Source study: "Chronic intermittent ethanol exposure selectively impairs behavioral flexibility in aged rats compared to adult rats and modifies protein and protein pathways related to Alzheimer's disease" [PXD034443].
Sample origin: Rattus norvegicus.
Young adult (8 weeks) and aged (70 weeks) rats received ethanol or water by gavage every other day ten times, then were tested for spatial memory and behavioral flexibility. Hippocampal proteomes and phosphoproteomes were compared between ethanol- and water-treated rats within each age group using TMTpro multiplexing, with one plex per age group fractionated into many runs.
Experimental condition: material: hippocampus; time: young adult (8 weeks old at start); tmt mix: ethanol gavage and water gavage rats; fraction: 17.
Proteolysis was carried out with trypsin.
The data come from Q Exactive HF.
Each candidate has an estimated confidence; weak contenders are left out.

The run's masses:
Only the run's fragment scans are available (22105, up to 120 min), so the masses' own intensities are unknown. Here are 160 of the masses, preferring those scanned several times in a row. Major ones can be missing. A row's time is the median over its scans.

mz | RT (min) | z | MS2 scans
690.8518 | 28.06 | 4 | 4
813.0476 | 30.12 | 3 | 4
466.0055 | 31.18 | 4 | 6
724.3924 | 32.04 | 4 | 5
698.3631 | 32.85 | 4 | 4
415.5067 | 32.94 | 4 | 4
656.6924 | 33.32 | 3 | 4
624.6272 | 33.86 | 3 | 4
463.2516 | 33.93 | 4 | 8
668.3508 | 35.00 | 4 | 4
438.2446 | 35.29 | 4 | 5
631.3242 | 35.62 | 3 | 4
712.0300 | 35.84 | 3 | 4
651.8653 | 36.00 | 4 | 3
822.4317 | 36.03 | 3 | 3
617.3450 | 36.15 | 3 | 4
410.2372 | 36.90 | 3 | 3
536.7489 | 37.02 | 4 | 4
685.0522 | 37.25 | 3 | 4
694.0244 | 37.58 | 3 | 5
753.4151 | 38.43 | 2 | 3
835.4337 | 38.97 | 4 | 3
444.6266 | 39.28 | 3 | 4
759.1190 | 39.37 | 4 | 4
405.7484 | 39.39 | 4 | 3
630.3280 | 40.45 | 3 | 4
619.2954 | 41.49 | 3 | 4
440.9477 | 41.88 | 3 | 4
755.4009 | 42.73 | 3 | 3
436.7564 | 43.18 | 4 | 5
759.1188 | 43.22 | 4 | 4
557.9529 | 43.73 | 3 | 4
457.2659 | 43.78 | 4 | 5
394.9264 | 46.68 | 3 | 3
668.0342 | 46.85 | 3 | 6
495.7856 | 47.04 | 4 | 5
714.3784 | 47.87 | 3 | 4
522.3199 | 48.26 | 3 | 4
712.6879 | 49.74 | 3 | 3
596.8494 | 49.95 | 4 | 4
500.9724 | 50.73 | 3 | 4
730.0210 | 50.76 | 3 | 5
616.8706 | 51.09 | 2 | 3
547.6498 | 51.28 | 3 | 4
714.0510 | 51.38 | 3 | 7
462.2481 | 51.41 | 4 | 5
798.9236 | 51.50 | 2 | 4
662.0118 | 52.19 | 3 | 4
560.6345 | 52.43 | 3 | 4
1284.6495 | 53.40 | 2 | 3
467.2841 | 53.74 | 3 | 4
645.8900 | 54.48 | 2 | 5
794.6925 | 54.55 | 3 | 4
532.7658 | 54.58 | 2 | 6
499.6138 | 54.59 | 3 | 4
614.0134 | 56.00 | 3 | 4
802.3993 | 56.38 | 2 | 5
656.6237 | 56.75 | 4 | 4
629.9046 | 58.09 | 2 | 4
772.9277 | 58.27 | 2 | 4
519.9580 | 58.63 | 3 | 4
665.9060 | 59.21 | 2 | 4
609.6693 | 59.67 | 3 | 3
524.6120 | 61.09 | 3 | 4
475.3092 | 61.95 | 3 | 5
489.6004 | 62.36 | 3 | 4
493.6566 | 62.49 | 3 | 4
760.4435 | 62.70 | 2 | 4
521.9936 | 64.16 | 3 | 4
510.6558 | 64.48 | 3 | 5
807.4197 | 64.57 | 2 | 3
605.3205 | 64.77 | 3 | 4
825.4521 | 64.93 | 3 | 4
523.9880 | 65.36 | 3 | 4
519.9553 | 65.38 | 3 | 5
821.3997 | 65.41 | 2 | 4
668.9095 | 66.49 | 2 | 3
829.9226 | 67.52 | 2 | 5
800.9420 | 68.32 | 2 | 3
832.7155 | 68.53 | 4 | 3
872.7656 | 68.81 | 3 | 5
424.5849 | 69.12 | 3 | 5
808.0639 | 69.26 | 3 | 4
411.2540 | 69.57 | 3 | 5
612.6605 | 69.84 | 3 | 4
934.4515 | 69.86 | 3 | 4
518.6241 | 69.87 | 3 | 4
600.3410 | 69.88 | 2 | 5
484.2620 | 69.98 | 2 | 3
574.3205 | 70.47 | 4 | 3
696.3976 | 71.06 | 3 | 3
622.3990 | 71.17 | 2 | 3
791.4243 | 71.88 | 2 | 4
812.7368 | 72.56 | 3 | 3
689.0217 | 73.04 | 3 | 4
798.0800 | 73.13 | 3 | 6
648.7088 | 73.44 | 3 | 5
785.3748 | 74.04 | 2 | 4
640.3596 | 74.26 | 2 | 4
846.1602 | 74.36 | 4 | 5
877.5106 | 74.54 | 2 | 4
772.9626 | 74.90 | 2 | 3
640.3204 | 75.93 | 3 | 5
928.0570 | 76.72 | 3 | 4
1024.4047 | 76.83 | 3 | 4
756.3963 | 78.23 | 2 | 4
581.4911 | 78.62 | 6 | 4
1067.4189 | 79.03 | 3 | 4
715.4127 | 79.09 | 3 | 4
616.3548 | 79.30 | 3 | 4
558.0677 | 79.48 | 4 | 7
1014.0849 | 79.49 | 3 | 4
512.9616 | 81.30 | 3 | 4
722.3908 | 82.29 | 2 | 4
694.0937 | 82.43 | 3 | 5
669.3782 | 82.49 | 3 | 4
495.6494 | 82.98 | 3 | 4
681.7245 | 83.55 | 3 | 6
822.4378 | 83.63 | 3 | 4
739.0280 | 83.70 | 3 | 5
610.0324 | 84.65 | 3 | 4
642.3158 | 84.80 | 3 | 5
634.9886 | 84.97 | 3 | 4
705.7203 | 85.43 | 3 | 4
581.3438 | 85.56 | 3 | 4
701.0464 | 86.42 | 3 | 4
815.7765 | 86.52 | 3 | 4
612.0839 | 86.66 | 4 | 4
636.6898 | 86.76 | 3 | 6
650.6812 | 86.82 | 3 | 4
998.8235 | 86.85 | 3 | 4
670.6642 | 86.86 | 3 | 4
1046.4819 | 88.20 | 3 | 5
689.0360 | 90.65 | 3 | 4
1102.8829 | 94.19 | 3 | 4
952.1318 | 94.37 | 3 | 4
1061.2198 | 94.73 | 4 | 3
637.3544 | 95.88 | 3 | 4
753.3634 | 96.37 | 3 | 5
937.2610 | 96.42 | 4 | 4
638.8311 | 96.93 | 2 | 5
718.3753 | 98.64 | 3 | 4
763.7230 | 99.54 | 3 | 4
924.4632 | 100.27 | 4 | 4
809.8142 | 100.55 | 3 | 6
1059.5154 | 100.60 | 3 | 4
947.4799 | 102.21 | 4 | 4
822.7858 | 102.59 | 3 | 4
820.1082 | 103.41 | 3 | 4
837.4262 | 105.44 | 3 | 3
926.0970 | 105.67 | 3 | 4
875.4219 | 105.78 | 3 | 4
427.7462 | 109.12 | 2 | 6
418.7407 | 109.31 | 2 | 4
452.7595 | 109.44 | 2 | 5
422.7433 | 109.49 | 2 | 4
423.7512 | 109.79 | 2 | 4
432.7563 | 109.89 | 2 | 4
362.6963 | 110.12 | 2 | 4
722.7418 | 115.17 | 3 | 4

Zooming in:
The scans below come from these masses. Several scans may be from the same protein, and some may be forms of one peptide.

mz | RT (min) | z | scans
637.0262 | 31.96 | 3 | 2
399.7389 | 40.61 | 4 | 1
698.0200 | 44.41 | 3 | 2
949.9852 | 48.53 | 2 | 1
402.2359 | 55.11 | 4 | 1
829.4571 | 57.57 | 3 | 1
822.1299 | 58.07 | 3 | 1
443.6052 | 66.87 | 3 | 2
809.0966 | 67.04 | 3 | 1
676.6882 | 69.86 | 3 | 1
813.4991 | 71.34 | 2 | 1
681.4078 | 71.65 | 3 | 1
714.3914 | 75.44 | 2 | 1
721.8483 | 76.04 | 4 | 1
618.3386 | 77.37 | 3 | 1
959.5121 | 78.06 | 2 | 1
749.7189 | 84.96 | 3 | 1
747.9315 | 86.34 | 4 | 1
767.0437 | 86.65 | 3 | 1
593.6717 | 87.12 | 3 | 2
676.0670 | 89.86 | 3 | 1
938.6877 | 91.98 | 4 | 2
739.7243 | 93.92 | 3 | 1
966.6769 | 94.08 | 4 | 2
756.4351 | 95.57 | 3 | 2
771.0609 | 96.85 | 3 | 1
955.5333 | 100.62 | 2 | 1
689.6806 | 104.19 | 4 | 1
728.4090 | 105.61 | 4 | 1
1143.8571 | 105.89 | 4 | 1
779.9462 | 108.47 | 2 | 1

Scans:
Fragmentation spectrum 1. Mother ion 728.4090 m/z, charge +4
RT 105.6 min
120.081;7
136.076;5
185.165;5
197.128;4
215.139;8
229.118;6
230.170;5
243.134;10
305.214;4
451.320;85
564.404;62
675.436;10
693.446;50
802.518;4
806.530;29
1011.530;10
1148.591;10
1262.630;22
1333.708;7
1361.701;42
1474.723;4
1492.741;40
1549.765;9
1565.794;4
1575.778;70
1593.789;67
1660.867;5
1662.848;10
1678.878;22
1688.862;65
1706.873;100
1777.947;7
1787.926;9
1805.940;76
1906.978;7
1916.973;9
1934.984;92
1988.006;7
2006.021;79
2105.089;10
Putative IDs:
- (tmtpro)-TDDLVYHNVMTLVEAVLELK(tmtpro), secure
Protein: Protein-tyrosine kinase 2-beta (Ptk2b, P70600)
What each peak is: 136.076 (Y immonium), 197.128 (internal-TL-H2O), 215.139 (internal-TL), 229.118 (internal-DL), 243.134 (internal-LE), 305.214 (cleaved tag), 451.320 (y1), 564.404 (y2), 675.436 (y3-H2O), 693.446 (y3), 806.530 (y4), 1011.530 (b6), 1148.591 (b7), 1262.630 (b8), 1333.708 (a9), 1361.701 (b9), 1474.723 (b10-H2O), 1492.741 (b10), 1565.794 (a11), 1575.778 (b11-H2O), 1593.789 (b11), 1678.878 (a12), 1688.862 (b12-H2O), 1706.873 (b12), 1777.947 (a13), 1787.926 (b13-H2O), 1805.940 (b13), 1906.978 (a14), 1916.973 (b14-H2O), 1934.984 (b14), 1988.006 (b15-H2O), 2006.021 (b15), 2105.089 (b16)

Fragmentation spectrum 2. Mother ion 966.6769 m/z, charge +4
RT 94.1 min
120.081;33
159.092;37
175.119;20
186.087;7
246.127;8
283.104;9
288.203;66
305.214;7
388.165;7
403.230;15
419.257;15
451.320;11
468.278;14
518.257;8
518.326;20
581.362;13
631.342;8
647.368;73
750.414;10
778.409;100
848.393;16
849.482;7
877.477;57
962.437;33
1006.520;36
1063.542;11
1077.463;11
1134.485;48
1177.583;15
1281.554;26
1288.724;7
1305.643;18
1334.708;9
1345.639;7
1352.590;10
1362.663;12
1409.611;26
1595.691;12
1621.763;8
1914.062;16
Putative IDs:
- (tmtpro)-NVEMVEGNQGQMC(cam)INMEWGAFGDNGC(cam)LDDIR, secure
Protein: Hexokinase-1 (Hk1, P05708)
What each peak is: 120.081 (F immonium), 159.092 (W immonium), 175.119 (y1), 186.087 (internal-QG), 288.203 (y2), 305.214 (cleaved tag), 388.165 (internal-C(cam)IN), 403.230 (y3), 419.257 (b1), 518.257 (y4), 518.326 (b2), 631.342 (y5), 647.368 (b3), 750.414 (a4), 778.409 (b4), 848.393 (y7), 849.482 (a5), 877.477 (b5), 962.437 (y8), 1006.520 (b6), 1063.542 (b7), 1077.463 (y9), 1134.485 (y10), 1177.583 (b8), 1281.554 (y11), 1305.643 (b9), 1345.639 (b10-NH3), 1352.590 (y12), 1362.663 (b10), 1409.611 (y13), 1595.691 (y14), 1621.763 (b12)

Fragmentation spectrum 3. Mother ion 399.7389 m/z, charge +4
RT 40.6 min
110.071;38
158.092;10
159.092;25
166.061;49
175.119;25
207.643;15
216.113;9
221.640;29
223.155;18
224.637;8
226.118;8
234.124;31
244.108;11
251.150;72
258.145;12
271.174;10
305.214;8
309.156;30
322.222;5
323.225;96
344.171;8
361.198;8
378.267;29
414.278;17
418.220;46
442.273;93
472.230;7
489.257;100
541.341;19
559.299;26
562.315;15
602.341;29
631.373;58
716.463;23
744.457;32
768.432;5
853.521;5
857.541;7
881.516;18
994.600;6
Putative IDs:
- (tmtpro)-IHPQTIIAGWR, favoured
- (tmtpro)-HIPQTIIAGWR, outside chance
Protein: T-complex protein 1 subunit beta (Cct2, Q5XIM9), if the peptide is right
What each peak is (top candidate): 110.071 (H immonium), 158.092 (y1-NH3), 159.092 (W immonium), 175.119 (y1), 305.214 (cleaved tag), 344.171 (y2-NH3), 361.198 (y2), 418.220 (y3), 472.230 (y4-NH3), 489.257 (y4), 602.341 (y5), 853.521 (a5), 881.516 (b5), 994.600 (b6)

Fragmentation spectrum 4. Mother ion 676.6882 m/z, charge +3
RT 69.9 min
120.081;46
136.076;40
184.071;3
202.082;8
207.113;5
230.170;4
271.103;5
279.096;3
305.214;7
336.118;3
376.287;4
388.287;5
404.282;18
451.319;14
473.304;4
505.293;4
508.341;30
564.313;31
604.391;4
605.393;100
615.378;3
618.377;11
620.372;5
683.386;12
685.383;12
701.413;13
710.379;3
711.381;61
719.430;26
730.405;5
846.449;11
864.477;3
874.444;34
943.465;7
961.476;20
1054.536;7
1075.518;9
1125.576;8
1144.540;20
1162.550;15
Putative IDs:
- (tmtpro)-VC(cam)FYSNSFNPGK(tmtpro), secure
Protein: Protein-tyrosine kinase 2-beta (Ptk2b, P70600)
What each peak is: 120.081 (F immonium), 136.076 (Y immonium), 184.071 (internal-SN-H2O), 202.082 (internal-SN), 305.214 (cleaved tag), 376.287 (a1), 404.282 (b1), 451.319 (y1), 508.341 (y2), 564.313 (b2), 605.393 (y3), 683.386 (a3), 711.381 (b3), 719.430 (y4), 846.449 (a4), 874.444 (b4), 943.465 (b5-H2O), 961.476 (b5), 1075.518 (b6), 1144.540 (b7-H2O), 1162.550 (b7)

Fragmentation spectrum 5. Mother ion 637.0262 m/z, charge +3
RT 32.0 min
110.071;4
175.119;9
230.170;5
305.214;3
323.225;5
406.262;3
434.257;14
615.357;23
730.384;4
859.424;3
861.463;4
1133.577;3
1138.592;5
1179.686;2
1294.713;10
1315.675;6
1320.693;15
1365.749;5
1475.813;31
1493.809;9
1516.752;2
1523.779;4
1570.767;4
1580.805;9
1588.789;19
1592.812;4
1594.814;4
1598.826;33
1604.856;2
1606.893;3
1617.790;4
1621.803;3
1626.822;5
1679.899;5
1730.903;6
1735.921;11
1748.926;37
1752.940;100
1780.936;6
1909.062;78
Putative IDs:
- (tmtpro)-EPSK(tmtpro)EDAQLQR, secure
Protein: Large ribosomal subunit protein mL62 (Mrpl58, A0A8I6GEF9)
What each peak is: 175.119 (y1), 305.214 (cleaved tag), 406.262 (a1), 434.257 (b1), 615.357 (y5), 730.384 (y6), 859.424 (y7), 861.463 (internal-PSK(tmtpro)ED), 1179.686 (b5), 1294.713 (b6), 1365.749 (b7), 1475.813 (y10), 1493.809 (b8), 1606.893 (b9), 1909.062 (precursor)

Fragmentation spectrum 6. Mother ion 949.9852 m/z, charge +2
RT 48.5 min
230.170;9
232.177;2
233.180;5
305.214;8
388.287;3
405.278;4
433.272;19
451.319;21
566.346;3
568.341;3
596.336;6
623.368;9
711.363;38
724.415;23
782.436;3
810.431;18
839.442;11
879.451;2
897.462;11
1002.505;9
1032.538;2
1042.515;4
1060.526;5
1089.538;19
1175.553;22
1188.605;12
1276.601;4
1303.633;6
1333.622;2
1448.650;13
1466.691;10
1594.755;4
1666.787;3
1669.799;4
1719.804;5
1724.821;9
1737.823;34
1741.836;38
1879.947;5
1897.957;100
Putative IDs:
- (tmtpro)-QYDVSYDTGDK(tmtpro), secure
Protein: Glutamate decarboxylase 1 (Gad1, P18088)
What each peak is: 305.214 (cleaved tag), 405.278 (a1), 433.272 (b1), 451.319 (y1), 566.346 (y2), 568.341 (a2), 596.336 (b2), 623.368 (y3), 711.363 (b3), 724.415 (y4), 782.436 (a4), 810.431 (b4), 839.442 (y5), 879.451 (b5-H2O), 897.462 (b5), 1002.505 (y6), 1032.538 (a6), 1042.515 (b6-H2O), 1060.526 (b6), 1089.538 (y7), 1175.553 (b7), 1188.605 (y8), 1276.601 (b8), 1303.633 (y9), 1333.622 (b9), 1448.650 (b10), 1466.691 (y10)

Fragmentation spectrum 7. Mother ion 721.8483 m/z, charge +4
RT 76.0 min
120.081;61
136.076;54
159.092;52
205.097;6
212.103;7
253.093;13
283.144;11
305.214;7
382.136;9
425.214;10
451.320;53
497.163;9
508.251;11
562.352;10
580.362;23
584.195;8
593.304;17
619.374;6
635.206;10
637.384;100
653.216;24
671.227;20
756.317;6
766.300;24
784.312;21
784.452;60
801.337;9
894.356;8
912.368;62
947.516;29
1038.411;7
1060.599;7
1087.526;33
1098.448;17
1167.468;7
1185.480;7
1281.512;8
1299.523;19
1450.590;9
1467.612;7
Putative IDs:
- DHEDSSLQWSNPAQQTLYFGEK(tmtpro), secure
Protein: Cell adhesion molecule 3 (Cadm3, Q1WIM3)
What each peak is: 120.081 (F immonium), 136.076 (Y immonium), 159.092 (W immonium), 205.097 (internal-FG), 212.103 (internal-NP), 253.093 (b2), 305.214 (cleaved tag), 382.136 (b3), 425.214 (internal-PAQQ), 451.320 (y1), 497.163 (b4), 562.352 (y2-H2O), 580.362 (y2), 584.195 (b5), 619.374 (y3-H2O), 637.384 (y3), 653.216 (b6-H2O), 671.227 (b6), 756.317 (a7), 766.300 (b7-H2O), 784.312 (b7), 784.452 (y4), 894.356 (b8-H2O), 912.368 (b8), 947.516 (y5), 1060.599 (y6), 1098.448 (b9), 1167.468 (b10-H2O), 1185.480 (b10), 1281.512 (b11-H2O), 1299.523 (b11), 1450.590 (b13-NH3), 1467.612 (b13)

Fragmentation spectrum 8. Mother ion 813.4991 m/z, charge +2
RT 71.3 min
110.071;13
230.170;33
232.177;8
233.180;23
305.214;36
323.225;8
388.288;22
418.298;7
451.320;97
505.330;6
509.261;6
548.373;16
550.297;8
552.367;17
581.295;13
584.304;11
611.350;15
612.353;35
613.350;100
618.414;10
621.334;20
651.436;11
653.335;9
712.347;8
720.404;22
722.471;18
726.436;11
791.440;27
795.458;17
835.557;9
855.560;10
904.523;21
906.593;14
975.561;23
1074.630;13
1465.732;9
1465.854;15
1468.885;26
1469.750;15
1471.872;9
Putative IDs:
- (tmtpro)-GGMAVALAVTK(tmtpro), secure
Protein: Ro60, Y RNA binding protein (Ro60, A0ABK0LK12)
What each peak is: 305.214 (cleaved tag), 451.320 (y1), 550.297 (b3), 552.367 (y2), 621.334 (b4), 651.436 (y3), 720.404 (b5), 722.471 (y4), 791.440 (b6), 835.557 (y5), 904.523 (b7), 906.593 (y6), 975.561 (b8), 1074.630 (b9)

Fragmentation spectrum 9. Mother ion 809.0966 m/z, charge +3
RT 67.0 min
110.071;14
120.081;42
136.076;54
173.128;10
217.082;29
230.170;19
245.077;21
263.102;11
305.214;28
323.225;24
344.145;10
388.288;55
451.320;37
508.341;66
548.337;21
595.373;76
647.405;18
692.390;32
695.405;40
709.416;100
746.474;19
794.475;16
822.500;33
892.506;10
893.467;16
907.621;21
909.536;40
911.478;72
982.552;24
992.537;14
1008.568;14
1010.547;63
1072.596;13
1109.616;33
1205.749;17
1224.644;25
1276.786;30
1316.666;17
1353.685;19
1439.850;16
Putative IDs:
- TDFDK(tmtpro)VVDEYSLNSGK(tmtpro), secure
Protein: Hexokinase-1 (Hk1, P05708)
What each peak is: 120.081 (F immonium), 136.076 (Y immonium), 217.082 (b2), 245.077 (internal-DE), 263.102 (internal-DF), 305.214 (cleaved tag), 344.145 (internal-VDE), 451.320 (y1), 508.341 (y2), 548.337 (internal-DK(tmtpro)), 595.373 (y3), 647.405 (internal-DK(tmtpro)V), 692.390 (y4-NH3), 695.405 (internal-FDK(tmtpro)), 709.416 (y4), 746.474 (internal-DK(tmtpro)VV), 794.475 (internal-FDK(tmtpro)V), 822.500 (y5), 892.506 (y6-NH3), 893.467 (b5-H2O), 909.536 (y6), 911.478 (b5), 982.552 (a6), 992.537 (b6-H2O), 1010.547 (b6), 1072.596 (y7), 1109.616 (b7), 1224.644 (b8), 1316.666 (y9), 1353.685 (b9)

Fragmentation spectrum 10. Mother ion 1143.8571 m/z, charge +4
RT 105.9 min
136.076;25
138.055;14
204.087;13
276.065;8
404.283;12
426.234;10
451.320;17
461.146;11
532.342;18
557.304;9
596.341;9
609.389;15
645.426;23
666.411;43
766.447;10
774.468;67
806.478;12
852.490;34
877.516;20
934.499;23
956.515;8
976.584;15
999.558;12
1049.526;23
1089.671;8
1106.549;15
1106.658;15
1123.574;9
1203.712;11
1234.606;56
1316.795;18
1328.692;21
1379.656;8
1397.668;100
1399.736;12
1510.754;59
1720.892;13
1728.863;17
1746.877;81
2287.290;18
Putative IDs:
- (tmtpro)-VQLEC(cam)DGQYIPLPSLQGIAVLNIPSYAGGTNFWGGTK(tmtpro), secure
Protein: Diacylglycerol kinase (Dgkh, D3ZSZ6)
What each peak is: 136.076 (Y immonium), 276.065 (internal-C(cam)D), 404.283 (b1), 426.234 (internal-PSLQ), 451.320 (y1), 461.146 (internal-C(cam)DGQ), 532.342 (b2), 557.304 (y7++), 596.341 (internal-PSLQGI), 609.389 (y3), 645.426 (b3), 666.411 (y4), 774.468 (b4), 852.490 (y5), 934.499 (b5), 999.558 (y6), 1049.526 (b6), 1106.549 (b7), 1234.606 (b8), 1328.692 (y10), 1379.656 (b9-H2O), 1397.668 (b9), 1399.736 (y11), 1510.754 (b10), 1720.892 (b12), 1728.863 (y14-H2O), 1746.877 (y14)

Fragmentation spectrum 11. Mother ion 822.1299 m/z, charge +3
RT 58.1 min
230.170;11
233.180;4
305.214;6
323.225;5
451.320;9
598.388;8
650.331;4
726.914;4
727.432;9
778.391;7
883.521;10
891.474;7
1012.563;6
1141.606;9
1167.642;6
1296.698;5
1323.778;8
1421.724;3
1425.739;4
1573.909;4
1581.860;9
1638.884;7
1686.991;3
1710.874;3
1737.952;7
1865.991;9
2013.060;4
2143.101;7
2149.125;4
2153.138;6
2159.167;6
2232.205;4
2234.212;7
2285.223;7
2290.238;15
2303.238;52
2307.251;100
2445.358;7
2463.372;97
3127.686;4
Putative IDs:
- (tmtpro)-SEEQLK(tmtpro)EEGVEFK(tmtpro), secure
Protein: Dihydrolipoyl dehydrogenase, mitochondrial (Dld, Q6P6R2)
What each peak is: 305.214 (cleaved tag), 451.320 (y1), 598.388 (y2), 650.331 (b3), 726.914 (b7++), 727.432 (y3), 778.391 (b4), 883.521 (y5), 891.474 (b5), 1012.563 (y6), 1141.606 (y7), 1323.778 (b6), 1573.909 (y8), 1581.860 (b8), 1638.884 (b9), 1686.991 (y9), 1737.952 (b10)

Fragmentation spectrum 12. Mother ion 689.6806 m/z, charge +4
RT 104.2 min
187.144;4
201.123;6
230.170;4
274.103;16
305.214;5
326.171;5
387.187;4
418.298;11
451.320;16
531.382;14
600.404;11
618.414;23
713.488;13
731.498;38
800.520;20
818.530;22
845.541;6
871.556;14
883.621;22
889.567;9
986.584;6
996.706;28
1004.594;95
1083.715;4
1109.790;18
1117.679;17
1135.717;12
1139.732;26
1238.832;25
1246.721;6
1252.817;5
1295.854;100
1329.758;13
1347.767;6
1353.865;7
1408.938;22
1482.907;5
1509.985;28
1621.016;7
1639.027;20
Putative IDs:
- (tmtpro)-ILSISADIETIGEILK(tmtpro)K(tmtpro), secure
Protein: Heterogeneous nuclear ribonucleoprotein K (Hnrnpk, P61980)
What each peak is: 201.123 (internal-LS), 274.103 (internal-SAD), 305.214 (cleaved tag), 387.187 (internal-ISAD), 418.298 (b1), 451.320 (y1), 531.382 (b2), 600.404 (b3-H2O), 618.414 (b3), 713.488 (b4-H2O), 731.498 (b4), 800.520 (b5-H2O), 818.530 (b5), 871.556 (b6-H2O), 883.621 (y2), 889.567 (b6), 986.584 (b7-H2O), 996.706 (y3), 1004.594 (b7), 1109.790 (y4), 1117.679 (b8), 1238.832 (y5), 1246.721 (b9), 1295.854 (y6), 1329.758 (b10-H2O), 1347.767 (b10), 1408.938 (y7), 1509.985 (y8), 1621.016 (y9-H2O), 1639.027 (y9)

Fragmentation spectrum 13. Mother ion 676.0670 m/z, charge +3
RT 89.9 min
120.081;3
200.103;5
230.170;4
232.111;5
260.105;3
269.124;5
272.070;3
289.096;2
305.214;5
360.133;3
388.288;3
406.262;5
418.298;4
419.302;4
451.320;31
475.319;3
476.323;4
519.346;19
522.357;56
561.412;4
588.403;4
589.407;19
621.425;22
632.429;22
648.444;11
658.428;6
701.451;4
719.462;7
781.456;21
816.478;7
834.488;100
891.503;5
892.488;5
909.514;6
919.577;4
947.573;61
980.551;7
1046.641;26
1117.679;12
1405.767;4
Putative IDs:
- (tmtpro)-TLLSDLVAQC(cam)VAK(tmtpro), secure
Protein: Plexin-B1 (Plxnb1, D3ZDX5)
What each peak is: 200.103 (internal-AQ), 232.111 (internal-C(cam)V-CO), 260.105 (internal-C(cam)V), 289.096 (internal-QC(cam)), 305.214 (cleaved tag), 360.133 (internal-AQC(cam)), 406.262 (b1), 451.320 (y1), 519.346 (b2), 522.357 (y2), 621.425 (y3), 632.429 (b3), 701.451 (b4-H2O), 719.462 (b4), 781.456 (y4), 816.478 (b5-H2O), 834.488 (b5), 892.488 (y5-NH3), 909.514 (y5), 919.577 (a6), 947.573 (b6), 980.551 (y6), 1046.641 (b7), 1117.679 (b8), 1405.767 (b10)

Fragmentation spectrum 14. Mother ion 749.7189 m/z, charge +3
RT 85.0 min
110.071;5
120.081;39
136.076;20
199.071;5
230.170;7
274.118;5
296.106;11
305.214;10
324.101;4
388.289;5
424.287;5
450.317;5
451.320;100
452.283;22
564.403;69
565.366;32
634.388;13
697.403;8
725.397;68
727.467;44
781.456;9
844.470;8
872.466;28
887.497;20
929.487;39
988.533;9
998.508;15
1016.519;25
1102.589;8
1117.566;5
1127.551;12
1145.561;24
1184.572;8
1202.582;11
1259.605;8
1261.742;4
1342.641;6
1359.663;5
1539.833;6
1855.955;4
Putative IDs:
- (tmtpro)-FLC(cam)FGSEGGTC(cam)YIK(tmtpro), secure
Protein: Ro60, Y RNA binding protein (Ro60, A0ABK0LK12)
What each peak is: 120.081 (F immonium), 136.076 (Y immonium), 296.106 (internal-C(cam)Y-CO), 305.214 (cleaved tag), 324.101 (internal-C(cam)Y), 424.287 (a1), 451.320 (y1), 452.283 (b1), 564.403 (y2), 565.366 (b2), 697.403 (a3), 725.397 (b3), 727.467 (y3), 844.470 (a4), 872.466 (b4), 887.497 (y4), 929.487 (b5), 998.508 (b6-H2O), 1016.519 (b6), 1102.589 (y7), 1117.566 (a7), 1127.551 (b7-H2O), 1145.561 (b7), 1184.572 (b8-H2O), 1202.582 (b8), 1259.605 (b9), 1342.641 (b10-H2O)

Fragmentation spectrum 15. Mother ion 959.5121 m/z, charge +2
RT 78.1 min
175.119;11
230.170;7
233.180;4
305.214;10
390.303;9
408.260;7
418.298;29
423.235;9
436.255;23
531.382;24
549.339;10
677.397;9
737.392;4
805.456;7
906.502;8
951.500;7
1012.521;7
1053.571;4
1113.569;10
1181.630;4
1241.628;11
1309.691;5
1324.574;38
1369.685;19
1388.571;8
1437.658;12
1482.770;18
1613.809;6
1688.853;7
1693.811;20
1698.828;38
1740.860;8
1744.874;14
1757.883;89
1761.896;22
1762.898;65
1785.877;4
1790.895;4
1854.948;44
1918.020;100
Putative IDs:
- (tmtpro)-MIQQTFQQYASLR, secure
Protein: Protein-tyrosine kinase 2-beta (Ptk2b, P70600)
What each peak is: 175.119 (y1), 305.214 (cleaved tag), 408.260 (a1), 436.255 (b1), 549.339 (b2), 677.397 (b3), 737.392 (y6), 805.456 (b4), 906.502 (b5), 1012.521 (y8), 1053.571 (b6), 1113.569 (y9), 1181.630 (b7), 1241.628 (y10), 1309.691 (b8), 1369.685 (y11), 1482.770 (y12), 1613.809 (b11-NH3), 1918.020 (precursor)

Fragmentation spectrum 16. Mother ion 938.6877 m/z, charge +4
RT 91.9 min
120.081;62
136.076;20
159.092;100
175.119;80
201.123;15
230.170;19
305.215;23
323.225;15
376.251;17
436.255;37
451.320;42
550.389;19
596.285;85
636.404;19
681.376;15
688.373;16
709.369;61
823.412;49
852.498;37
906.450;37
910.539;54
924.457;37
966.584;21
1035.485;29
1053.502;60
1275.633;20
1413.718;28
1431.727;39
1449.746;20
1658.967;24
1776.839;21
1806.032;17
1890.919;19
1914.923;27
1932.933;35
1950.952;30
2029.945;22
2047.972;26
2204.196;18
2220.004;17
Putative IDs:
- (tmtpro)-MC(cam)INTEWGAFGDDGSLEDIRTEFDRELDR, probable
Protein: Hexokinase-1 (Hk1, P05708)
What each peak is: 120.081 (F immonium), 159.092 (W immonium), 175.119 (y1), 201.123 (internal-SL), 305.215 (cleaved tag), 436.255 (b1), 596.285 (b2), 681.376 (a3), 688.373 (y5), 709.369 (b3), 823.412 (b4), 906.450 (b5-H2O), 924.457 (b5), 1035.485 (b6-H2O), 1053.502 (b6), 1431.727 (y11-H2O), 1449.746 (y11), 1932.933 (y16-H2O), 1950.952 (y16), 2047.972 (y17-H2O), 2220.004 (y19-H2O)

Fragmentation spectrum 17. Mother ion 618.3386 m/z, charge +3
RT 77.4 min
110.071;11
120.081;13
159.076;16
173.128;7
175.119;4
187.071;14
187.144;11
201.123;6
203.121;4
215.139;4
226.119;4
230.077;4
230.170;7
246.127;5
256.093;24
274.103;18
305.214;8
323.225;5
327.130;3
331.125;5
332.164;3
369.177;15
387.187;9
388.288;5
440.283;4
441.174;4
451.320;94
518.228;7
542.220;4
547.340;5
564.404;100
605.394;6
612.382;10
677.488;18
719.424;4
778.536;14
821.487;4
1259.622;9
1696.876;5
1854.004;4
Putative IDs:
- DASLMVTNDGATILK(tmtpro), secure
Protein: T-complex protein 1 subunit beta (Cct2, Q5XIM9)
What each peak is: 159.076 (a2), 173.128 (internal-SL-CO), 187.071 (b2), 187.144 (internal-TI-CO), 201.123 (internal-SL), 215.139 (internal-TI), 230.077 (internal-ND), 256.093 (b3-H2O), 274.103 (b3), 305.214 (cleaved tag), 331.125 (internal-TND), 332.164 (internal-SLM), 369.177 (b4-H2O), 387.187 (b4), 451.320 (y1), 518.228 (b5), 564.404 (y2), 677.488 (y3), 778.536 (y4)

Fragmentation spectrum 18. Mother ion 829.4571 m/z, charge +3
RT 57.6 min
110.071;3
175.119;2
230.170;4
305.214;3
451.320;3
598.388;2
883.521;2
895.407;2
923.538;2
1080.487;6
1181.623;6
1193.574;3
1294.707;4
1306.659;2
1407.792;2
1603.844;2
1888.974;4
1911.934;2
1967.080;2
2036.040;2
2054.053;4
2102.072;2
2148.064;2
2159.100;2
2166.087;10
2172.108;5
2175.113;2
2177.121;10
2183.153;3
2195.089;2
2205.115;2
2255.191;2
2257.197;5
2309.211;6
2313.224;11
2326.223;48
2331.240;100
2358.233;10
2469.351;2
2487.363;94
Putative IDs:
- (tmtpro)-SEEQLK(tmtpro)EEGVEFK(tmtpro), carrying a sodium ion in place of a proton (+21.982 Da) at an undetermined site, outside chance
Protein: Dihydrolipoyl dehydrogenase, mitochondrial (Dld, Q6P6R2), if the peptide is right
What each peak is: 305.214 (cleaved tag), 451.320 (y1), 598.388 (y2), 883.521 (y5), 1603.844 (b8), 1888.974 (b11), 2036.040 (b12)

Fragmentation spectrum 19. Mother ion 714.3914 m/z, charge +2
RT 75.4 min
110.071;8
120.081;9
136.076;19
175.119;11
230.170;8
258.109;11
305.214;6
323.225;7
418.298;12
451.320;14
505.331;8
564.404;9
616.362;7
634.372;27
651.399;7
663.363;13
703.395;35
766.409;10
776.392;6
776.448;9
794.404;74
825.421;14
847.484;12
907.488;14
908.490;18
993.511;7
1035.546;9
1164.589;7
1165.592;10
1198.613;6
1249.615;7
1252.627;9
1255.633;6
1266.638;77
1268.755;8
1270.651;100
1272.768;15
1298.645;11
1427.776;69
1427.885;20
Putative IDs:
- (tmtpro)-GYWGGPAFLR, probable
Protein: Sulfide:quinone oxidoreductase, mitochondrial (Sqor, A0A9K3Y7D1)
What each peak is: 120.081 (F immonium), 136.076 (Y immonium), 175.119 (y1), 305.214 (cleaved tag), 825.421 (b5), 993.511 (b7), 1427.776 (precursor)

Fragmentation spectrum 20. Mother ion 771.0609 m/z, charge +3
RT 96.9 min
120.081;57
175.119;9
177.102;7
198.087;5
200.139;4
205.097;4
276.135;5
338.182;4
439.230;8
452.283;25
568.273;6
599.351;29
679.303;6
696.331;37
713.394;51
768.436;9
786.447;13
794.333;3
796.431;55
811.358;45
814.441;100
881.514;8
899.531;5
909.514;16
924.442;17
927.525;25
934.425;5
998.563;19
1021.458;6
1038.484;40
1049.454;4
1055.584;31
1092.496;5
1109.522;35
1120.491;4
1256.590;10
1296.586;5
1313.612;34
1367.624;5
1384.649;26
Putative IDs:
- (tmtpro)-FFNTLAGFANIDQETYR, secure
Protein: Protein-tyrosine kinase 2-beta (Ptk2b, P70600)
What each peak is: 120.081 (F immonium), 175.119 (y1), 177.102 (internal-GF-CO), 205.097 (internal-GF), 276.135 (internal-AGF), 338.182 (y2), 439.230 (y3), 452.283 (b1), 568.273 (y4), 599.351 (b2), 679.303 (y5-NH3), 696.331 (y5), 713.394 (b3), 786.447 (a4), 794.333 (y6-NH3), 796.431 (b4-H2O), 811.358 (y6), 814.441 (b4), 899.531 (a5), 909.514 (b5-H2O), 924.442 (y7), 927.525 (b5), 998.563 (b6), 1021.458 (y8-NH3), 1038.484 (y8), 1055.584 (b7), 1092.496 (y9-NH3), 1109.522 (y9), 1256.590 (y10), 1296.586 (y11-NH3), 1313.612 (y11), 1367.624 (y12-NH3), 1384.649 (y12)

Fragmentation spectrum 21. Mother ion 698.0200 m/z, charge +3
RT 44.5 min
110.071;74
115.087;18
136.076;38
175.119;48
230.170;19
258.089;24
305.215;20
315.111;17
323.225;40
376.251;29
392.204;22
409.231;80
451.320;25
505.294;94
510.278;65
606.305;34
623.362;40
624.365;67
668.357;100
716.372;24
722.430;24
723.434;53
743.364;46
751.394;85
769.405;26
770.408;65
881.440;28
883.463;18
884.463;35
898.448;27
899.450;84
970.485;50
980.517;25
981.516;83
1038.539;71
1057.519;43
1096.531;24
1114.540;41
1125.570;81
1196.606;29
Putative IDs:
- (tmtpro)-AEYTEASGPC(cam)VLTPHR, secure
Protein: RCG60860 (Ado, A6JKV8)
What each peak is: 110.071 (H immonium), 136.076 (Y immonium), 175.119 (y1), 258.089 (internal-PC(cam)), 305.215 (cleaved tag), 315.111 (internal-GPC(cam)), 376.251 (b1), 392.204 (y3-NH3), 409.231 (y3), 505.294 (b2), 510.278 (y4), 623.362 (y5), 668.357 (b3), 722.430 (y6), 751.394 (b4-H2O), 769.405 (b4), 898.448 (b5)

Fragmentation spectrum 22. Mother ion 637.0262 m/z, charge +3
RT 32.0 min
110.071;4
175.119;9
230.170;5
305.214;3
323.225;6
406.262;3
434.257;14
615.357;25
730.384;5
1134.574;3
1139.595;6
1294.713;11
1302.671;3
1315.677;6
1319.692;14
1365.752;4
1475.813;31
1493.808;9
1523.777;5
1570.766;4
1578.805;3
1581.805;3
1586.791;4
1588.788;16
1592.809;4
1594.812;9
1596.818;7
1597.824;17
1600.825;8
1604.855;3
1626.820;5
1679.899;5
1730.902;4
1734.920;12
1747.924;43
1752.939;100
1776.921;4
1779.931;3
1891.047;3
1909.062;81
Same precursor as scan 5 and at about the same time. Shared peaks include that scan's b1, b6, b7, b8, y1, y5, y6 and y10.
Putative IDs:
- (tmtpro)-EPSK(tmtpro)EDAQLQR, secure
Protein: Large ribosomal subunit protein mL62 (Mrpl58, A0A8I6GEF9)
What each peak is: 175.119 (y1), 305.214 (cleaved tag), 406.262 (a1), 434.257 (b1), 615.357 (y5), 730.384 (y6), 1294.713 (b6), 1365.752 (b7), 1475.813 (y10), 1493.808 (b8), 1909.062 (precursor)

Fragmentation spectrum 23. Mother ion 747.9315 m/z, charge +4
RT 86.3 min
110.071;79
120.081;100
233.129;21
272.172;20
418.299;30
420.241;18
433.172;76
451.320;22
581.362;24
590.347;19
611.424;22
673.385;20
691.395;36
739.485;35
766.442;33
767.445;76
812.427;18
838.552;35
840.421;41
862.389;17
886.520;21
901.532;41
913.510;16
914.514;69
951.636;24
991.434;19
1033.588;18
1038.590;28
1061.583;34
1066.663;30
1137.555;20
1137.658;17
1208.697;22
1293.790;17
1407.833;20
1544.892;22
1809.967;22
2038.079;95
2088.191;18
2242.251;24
Putative IDs: unidentified

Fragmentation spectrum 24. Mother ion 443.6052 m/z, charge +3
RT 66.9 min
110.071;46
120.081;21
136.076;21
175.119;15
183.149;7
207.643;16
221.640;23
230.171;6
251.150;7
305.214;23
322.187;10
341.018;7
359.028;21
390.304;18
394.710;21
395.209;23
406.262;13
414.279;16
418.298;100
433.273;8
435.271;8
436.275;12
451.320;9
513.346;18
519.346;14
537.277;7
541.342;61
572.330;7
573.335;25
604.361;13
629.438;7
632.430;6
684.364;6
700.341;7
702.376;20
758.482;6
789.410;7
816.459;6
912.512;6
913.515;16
Putative IDs:
- (tmtpro)-IPLEHIFR, secure
Protein: Raftlin lipid raft linker 1 (Rftn1, A0ABK0M184)
What each peak is: 110.071 (H immonium), 120.081 (F immonium), 175.119 (y1), 305.214 (cleaved tag), 322.187 (y2), 390.304 (a1), 418.298 (b1), 435.271 (y3), 572.330 (y4)

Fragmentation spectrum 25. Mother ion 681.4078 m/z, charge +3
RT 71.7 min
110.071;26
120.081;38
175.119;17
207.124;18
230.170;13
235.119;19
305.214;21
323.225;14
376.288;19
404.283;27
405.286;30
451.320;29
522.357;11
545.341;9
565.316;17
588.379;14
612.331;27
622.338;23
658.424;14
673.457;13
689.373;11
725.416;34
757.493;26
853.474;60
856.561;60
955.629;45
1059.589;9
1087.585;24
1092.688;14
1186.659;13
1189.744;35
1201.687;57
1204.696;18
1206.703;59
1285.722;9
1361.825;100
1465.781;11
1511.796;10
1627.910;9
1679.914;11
Putative IDs:
- (tmtpro)-YSGLQPHVVVLVATVR, secure
Protein: C-1-tetrahydrofolate synthase, cytoplasmic (Mthfd1, P27653)
What each peak is: 110.071 (H immonium), 175.119 (y1), 207.124 (internal-PH-CO), 235.119 (internal-PH), 305.214 (cleaved tag), 545.341 (y5), 612.331 (b3), 658.424 (y6), 725.416 (b4), 757.493 (y7), 853.474 (b5), 856.561 (y8), 955.629 (y9), 1059.589 (a7), 1087.585 (b7), 1092.688 (y10), 1186.659 (b8), 1189.744 (y11), 1285.722 (b9)

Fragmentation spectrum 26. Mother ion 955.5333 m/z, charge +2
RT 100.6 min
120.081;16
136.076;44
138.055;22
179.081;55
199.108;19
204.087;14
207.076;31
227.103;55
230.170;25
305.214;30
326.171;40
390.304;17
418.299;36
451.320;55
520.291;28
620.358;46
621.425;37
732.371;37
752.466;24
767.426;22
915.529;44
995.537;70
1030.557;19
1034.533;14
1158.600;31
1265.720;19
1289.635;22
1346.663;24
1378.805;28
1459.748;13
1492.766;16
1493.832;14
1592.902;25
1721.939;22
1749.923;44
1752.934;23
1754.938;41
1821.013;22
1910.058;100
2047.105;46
Putative IDs:
- (tmtpro)-ISDFLDYMGIK(tmtpro), secure
Protein: Hexokinase-1 (Hk1, P05708)
What each peak is: 120.081 (F immonium), 136.076 (Y immonium), 305.214 (cleaved tag), 390.304 (a1), 418.299 (b1), 451.320 (y1), 620.358 (b3), 621.425 (y3), 752.466 (y4), 767.426 (b4), 915.529 (y5), 995.537 (b6), 1030.557 (y6), 1158.600 (b7), 1289.635 (b8), 1346.663 (b9), 1459.748 (b10), 1492.766 (y10), 1910.058 (precursor)

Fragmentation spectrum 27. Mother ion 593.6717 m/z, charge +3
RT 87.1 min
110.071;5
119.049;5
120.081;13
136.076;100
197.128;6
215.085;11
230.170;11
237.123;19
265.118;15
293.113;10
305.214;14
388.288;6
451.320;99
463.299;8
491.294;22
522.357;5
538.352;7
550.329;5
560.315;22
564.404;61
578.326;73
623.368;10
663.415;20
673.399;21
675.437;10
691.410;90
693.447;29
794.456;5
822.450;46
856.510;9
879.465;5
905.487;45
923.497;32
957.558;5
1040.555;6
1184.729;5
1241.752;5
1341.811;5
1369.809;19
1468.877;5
Putative IDs:
- (tmtpro)-WSIMTYELK(tmtpro), secure
Protein: Diacylglycerol kinase (Dgkh, D3ZSZ6)
What each peak is: 136.076 (Y immonium), 237.123 (internal-TY-CO), 265.118 (internal-TY), 293.113 (internal-YE), 305.214 (cleaved tag), 451.320 (y1), 463.299 (a1), 491.294 (b1), 550.329 (a2), 560.315 (b2-H2O), 564.404 (y2), 578.326 (b2), 663.415 (a3), 673.399 (b3-H2O), 675.437 (y3-H2O), 691.410 (b3), 693.447 (y3), 794.456 (a4), 822.450 (b4), 856.510 (y4), 905.487 (b5-H2O), 923.497 (b5), 957.558 (y5)

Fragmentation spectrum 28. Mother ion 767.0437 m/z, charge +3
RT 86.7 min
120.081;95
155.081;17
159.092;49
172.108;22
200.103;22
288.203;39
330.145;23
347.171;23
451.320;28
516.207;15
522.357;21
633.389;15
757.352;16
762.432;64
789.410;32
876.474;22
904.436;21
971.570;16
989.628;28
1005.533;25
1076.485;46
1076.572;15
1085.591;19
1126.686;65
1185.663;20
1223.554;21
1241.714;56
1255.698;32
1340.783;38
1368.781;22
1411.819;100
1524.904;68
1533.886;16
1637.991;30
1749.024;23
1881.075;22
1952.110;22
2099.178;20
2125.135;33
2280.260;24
Putative IDs:
- (tmtpro)-INTEWGAFGDDGSLEDIR, probable
Protein: Hexokinase-1 (Hk1, P05708)
What each peak is: 120.081 (F immonium), 159.092 (W immonium), 288.203 (y2), 633.389 (b3), 762.432 (b4), 789.410 (y7), 904.436 (y8), 1005.533 (b6), 1076.485 (y10), 1076.572 (b7), 1223.554 (y11)

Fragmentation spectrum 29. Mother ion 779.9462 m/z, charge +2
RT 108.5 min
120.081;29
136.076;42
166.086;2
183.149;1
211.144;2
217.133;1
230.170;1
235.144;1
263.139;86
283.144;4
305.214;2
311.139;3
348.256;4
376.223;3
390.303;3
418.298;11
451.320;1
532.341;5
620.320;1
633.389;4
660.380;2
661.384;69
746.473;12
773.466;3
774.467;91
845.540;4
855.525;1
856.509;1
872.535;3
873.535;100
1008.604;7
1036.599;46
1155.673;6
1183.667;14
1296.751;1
Putative IDs:
- (tmtpro)-INEIVYFLPF, secure
Protein: Mitochondrial disaggregase (Clpb, Q9WTT2)
What each peak is: 120.081 (F immonium), 136.076 (Y immonium), 166.086 (y1), 183.149 (internal-LP-CO), 211.144 (internal-LP), 263.139 (y2), 283.144 (internal-YF-CO), 305.214 (cleaved tag), 311.139 (internal-YF), 376.223 (y3), 390.303 (a1), 418.298 (b1), 532.341 (b2), 633.389 (a3), 661.384 (b3), 746.473 (a4), 774.467 (b4), 845.540 (a5), 855.525 (b5-H2O), 856.509 (b5-NH3), 873.535 (b5), 1008.604 (a6), 1036.599 (b6), 1155.673 (a7), 1183.667 (b7), 1296.751 (b8)

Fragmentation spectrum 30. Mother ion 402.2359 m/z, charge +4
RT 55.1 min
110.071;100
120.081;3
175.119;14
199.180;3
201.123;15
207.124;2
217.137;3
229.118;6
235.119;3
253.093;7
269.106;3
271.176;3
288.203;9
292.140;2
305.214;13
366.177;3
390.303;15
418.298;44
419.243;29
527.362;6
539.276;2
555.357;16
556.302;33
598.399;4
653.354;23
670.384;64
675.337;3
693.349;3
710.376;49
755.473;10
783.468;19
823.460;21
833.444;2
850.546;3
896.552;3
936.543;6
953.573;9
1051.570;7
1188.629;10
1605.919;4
Putative IDs:
- (tmtpro)-LHDLLGPHMLR, secure
Protein: Chromodomain helicase DNA binding protein 3 (Chd3, A0A8I6GIY0)
What each peak is: 110.071 (H immonium), 175.119 (y1), 201.123 (internal-DL-CO), 207.124 (internal-PH-CO), 229.118 (internal-DL), 235.119 (internal-PH), 253.093 (internal-HD), 269.106 (internal-HM), 271.176 (y2-NH3), 288.203 (y2), 292.140 (internal-GPH), 305.214 (cleaved tag), 366.177 (internal-HDL), 390.303 (a1), 418.298 (b1), 419.243 (y3), 527.362 (a2), 539.276 (y4-NH3), 555.357 (b2), 556.302 (y4), 653.354 (y5), 670.384 (b3), 693.349 (y6-NH3), 710.376 (y6), 755.473 (a4), 783.468 (b4), 823.460 (y7), 896.552 (b5), 936.543 (y8), 953.573 (b6), 1051.570 (y9), 1188.629 (y10), 1605.919 (precursor)

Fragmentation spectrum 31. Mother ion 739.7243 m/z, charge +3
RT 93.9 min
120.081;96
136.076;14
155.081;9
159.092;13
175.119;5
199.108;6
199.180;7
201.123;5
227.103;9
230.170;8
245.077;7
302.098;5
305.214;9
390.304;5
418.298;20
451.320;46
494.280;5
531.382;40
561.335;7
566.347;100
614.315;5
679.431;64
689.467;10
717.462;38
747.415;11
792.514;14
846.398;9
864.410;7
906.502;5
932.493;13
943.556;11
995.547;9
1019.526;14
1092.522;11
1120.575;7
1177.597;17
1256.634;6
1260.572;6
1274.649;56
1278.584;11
Putative IDs:
- LGGSLADSYLDEGFLLDK(tmtpro), probable
Protein: T-complex protein 1 subunit beta (Cct2, Q5XIM9)
What each peak is: 120.081 (F immonium), 136.076 (Y immonium), 201.123 (internal-SL), 245.077 (internal-DE), 302.098 (internal-DEG), 305.214 (cleaved tag), 451.320 (y1), 566.347 (y2), 614.315 (b7), 679.431 (y3), 792.514 (y4), 846.398 (b9-H2O), 864.410 (b9), 1092.522 (b11), 1260.572 (b13-H2O), 1278.584 (b13)

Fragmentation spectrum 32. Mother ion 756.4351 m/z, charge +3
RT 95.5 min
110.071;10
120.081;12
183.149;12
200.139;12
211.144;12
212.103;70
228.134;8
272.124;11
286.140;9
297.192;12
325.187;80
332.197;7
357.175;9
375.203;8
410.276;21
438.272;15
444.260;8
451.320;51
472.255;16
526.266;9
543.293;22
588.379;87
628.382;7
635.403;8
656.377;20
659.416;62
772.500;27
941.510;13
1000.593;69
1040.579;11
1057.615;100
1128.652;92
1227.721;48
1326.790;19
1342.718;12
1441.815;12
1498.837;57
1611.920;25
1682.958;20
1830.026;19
Putative IDs:
- IPNIFAIGDVVAGPMLAHK(tmtpro), secure
Protein: Dihydrolipoyl dehydrogenase, mitochondrial (Dld, Q6P6R2)
What each peak is: 110.071 (H immonium), 120.081 (F immonium), 183.149 (a2), 200.139 (internal-NI-CO), 211.144 (b2), 212.103 (internal-PN), 228.134 (internal-NI), 272.124 (internal-GDV), 286.140 (internal-IGD), 297.192 (a3), 325.187 (b3), 332.197 (internal-IFA), 357.175 (internal-AIGD), 375.203 (internal-NIF), 410.276 (a4), 438.272 (b4), 451.320 (y1), 472.255 (internal-PNIF), 543.293 (internal-PNIFA), 588.379 (y2), 628.382 (a6), 656.377 (b6), 659.416 (y3), 772.500 (y4), 941.510 (b9), 1000.593 (y6), 1040.579 (b10), 1057.615 (y7), 1128.652 (y8), 1227.721 (y9), 1326.790 (y10), 1441.815 (y11), 1498.837 (y12), 1611.920 (y13), 1682.958 (y14), 1830.026 (y15)

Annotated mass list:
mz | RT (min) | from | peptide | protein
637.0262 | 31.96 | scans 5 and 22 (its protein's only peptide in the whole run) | (tmtpro)-EPSK(tmtpro)EDAQLQR | Mrpl58 (rests on one peptide)
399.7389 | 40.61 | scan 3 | (tmtpro)-IHPQTIIAGWR (uncertain) | Cct2, if the peptide is right
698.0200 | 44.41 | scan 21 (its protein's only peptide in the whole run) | (tmtpro)-AEYTEASGPC(cam)VLTPHR | Ado (rests on one peptide)
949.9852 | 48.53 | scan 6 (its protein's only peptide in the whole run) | (tmtpro)-QYDVSYDTGDK(tmtpro) | Gad1 (rests on one peptide)
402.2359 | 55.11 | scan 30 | (tmtpro)-LHDLLGPHMLR | Chd3
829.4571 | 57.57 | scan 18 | (tmtpro)-SEEQLK(tmtpro)EEGVEFK(tmtpro) with a sodium ion in place of a proton (+21.982 Da) (unlocalised) (only a guess) | Dld, if the peptide is right
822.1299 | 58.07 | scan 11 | (tmtpro)-SEEQLK(tmtpro)EEGVEFK(tmtpro) | Dld
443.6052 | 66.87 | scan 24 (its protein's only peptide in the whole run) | (tmtpro)-IPLEHIFR | Rftn1 (rests on one peptide)
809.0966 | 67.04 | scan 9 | TDFDK(tmtpro)VVDEYSLNSGK(tmtpro) | Hk1
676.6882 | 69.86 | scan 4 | (tmtpro)-VC(cam)FYSNSFNPGK(tmtpro) | Ptk2b
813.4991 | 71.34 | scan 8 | (tmtpro)-GGMAVALAVTK(tmtpro) | Ro60
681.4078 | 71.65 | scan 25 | (tmtpro)-YSGLQPHVVVLVATVR | Mthfd1
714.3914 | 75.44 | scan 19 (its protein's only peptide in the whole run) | (tmtpro)-GYWGGPAFLR | Sqor (rests on one peptide)
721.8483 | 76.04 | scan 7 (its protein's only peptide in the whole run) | DHEDSSLQWSNPAQQTLYFGEK(tmtpro) | Cadm3 (rests on one peptide)
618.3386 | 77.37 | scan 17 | DASLMVTNDGATILK(tmtpro) | Cct2
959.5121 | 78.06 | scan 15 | (tmtpro)-MIQQTFQQYASLR | Ptk2b
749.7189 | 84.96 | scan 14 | (tmtpro)-FLC(cam)FGSEGGTC(cam)YIK(tmtpro) | Ro60
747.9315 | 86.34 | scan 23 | unlabelled | -
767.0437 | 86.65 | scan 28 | (tmtpro)-INTEWGAFGDDGSLEDIR | Hk1
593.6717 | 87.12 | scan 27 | (tmtpro)-WSIMTYELK(tmtpro) | Dgkh
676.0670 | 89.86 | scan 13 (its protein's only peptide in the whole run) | (tmtpro)-TLLSDLVAQC(cam)VAK(tmtpro) | Plxnb1 (rests on one peptide)
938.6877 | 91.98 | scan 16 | (tmtpro)-MC(cam)INTEWGAFGDDGSLEDIRTEFDRELDR | Hk1
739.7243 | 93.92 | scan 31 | LGGSLADSYLDEGFLLDK(tmtpro) | Cct2
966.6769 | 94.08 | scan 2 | (tmtpro)-NVEMVEGNQGQMC(cam)INMEWGAFGDNGC(cam)LDDIR | Hk1
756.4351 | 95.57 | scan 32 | IPNIFAIGDVVAGPMLAHK(tmtpro) | Dld
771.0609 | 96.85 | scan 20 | (tmtpro)-FFNTLAGFANIDQETYR | Ptk2b
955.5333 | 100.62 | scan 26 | (tmtpro)-ISDFLDYMGIK(tmtpro) | Hk1
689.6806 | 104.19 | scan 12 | (tmtpro)-ILSISADIETIGEILK(tmtpro)K(tmtpro) | Hnrnpk
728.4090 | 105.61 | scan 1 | (tmtpro)-TDDLVYHNVMTLVEAVLELK(tmtpro) | Ptk2b
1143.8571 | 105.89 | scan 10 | (tmtpro)-VQLEC(cam)DGQYIPLPSLQGIAVLNIPSYAGGTNFWGGTK(tmtpro) | Dgkh
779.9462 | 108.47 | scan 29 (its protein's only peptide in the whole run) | (tmtpro)-INEIVYFLPF | Clpb (rests on one peptide)

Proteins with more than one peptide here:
- Scans 1, 4, 15 and 20: 4 peptides of Protein-tyrosine kinase 2-beta (Ptk2b, P70600). These scans cover residues 43-54, 230-242, 250-266 and 876-895 of its 1009 residues.
- Scans 2, 9, 16, 26 and 28: 5 peptides of Hexokinase-1 (Hk1, P05708). These scans cover residues 255-283, 582-592 and 692-738 of its 918 residues.
- Scans 8 and 14: 2 peptides of Ro60, Y RNA binding protein (Ro60, A0ABK0LK12). These scans cover residues 57-70 and 181-191 of its 559 residues.
- Scans 10 and 27: 2 peptides of Diacylglycerol kinase (Dgkh, D3ZSZ6). These scans cover residues 648-656 and 1013-1049 of its 1404 residues.
- Scans 11 and 32: 2 peptides of Dihydrolipoyl dehydrogenase, mitochondrial (Dld, Q6P6R2). These scans cover residues 347-365 and 405-417 of its 509 residues. Scan 18 may belong here too.
- Scans 17 and 31: 2 peptides of T-complex protein 1 subunit beta (Cct2, Q5XIM9). These scans cover residues 58-72 and 205-222 of its 535 residues. Scan 3 may belong here too.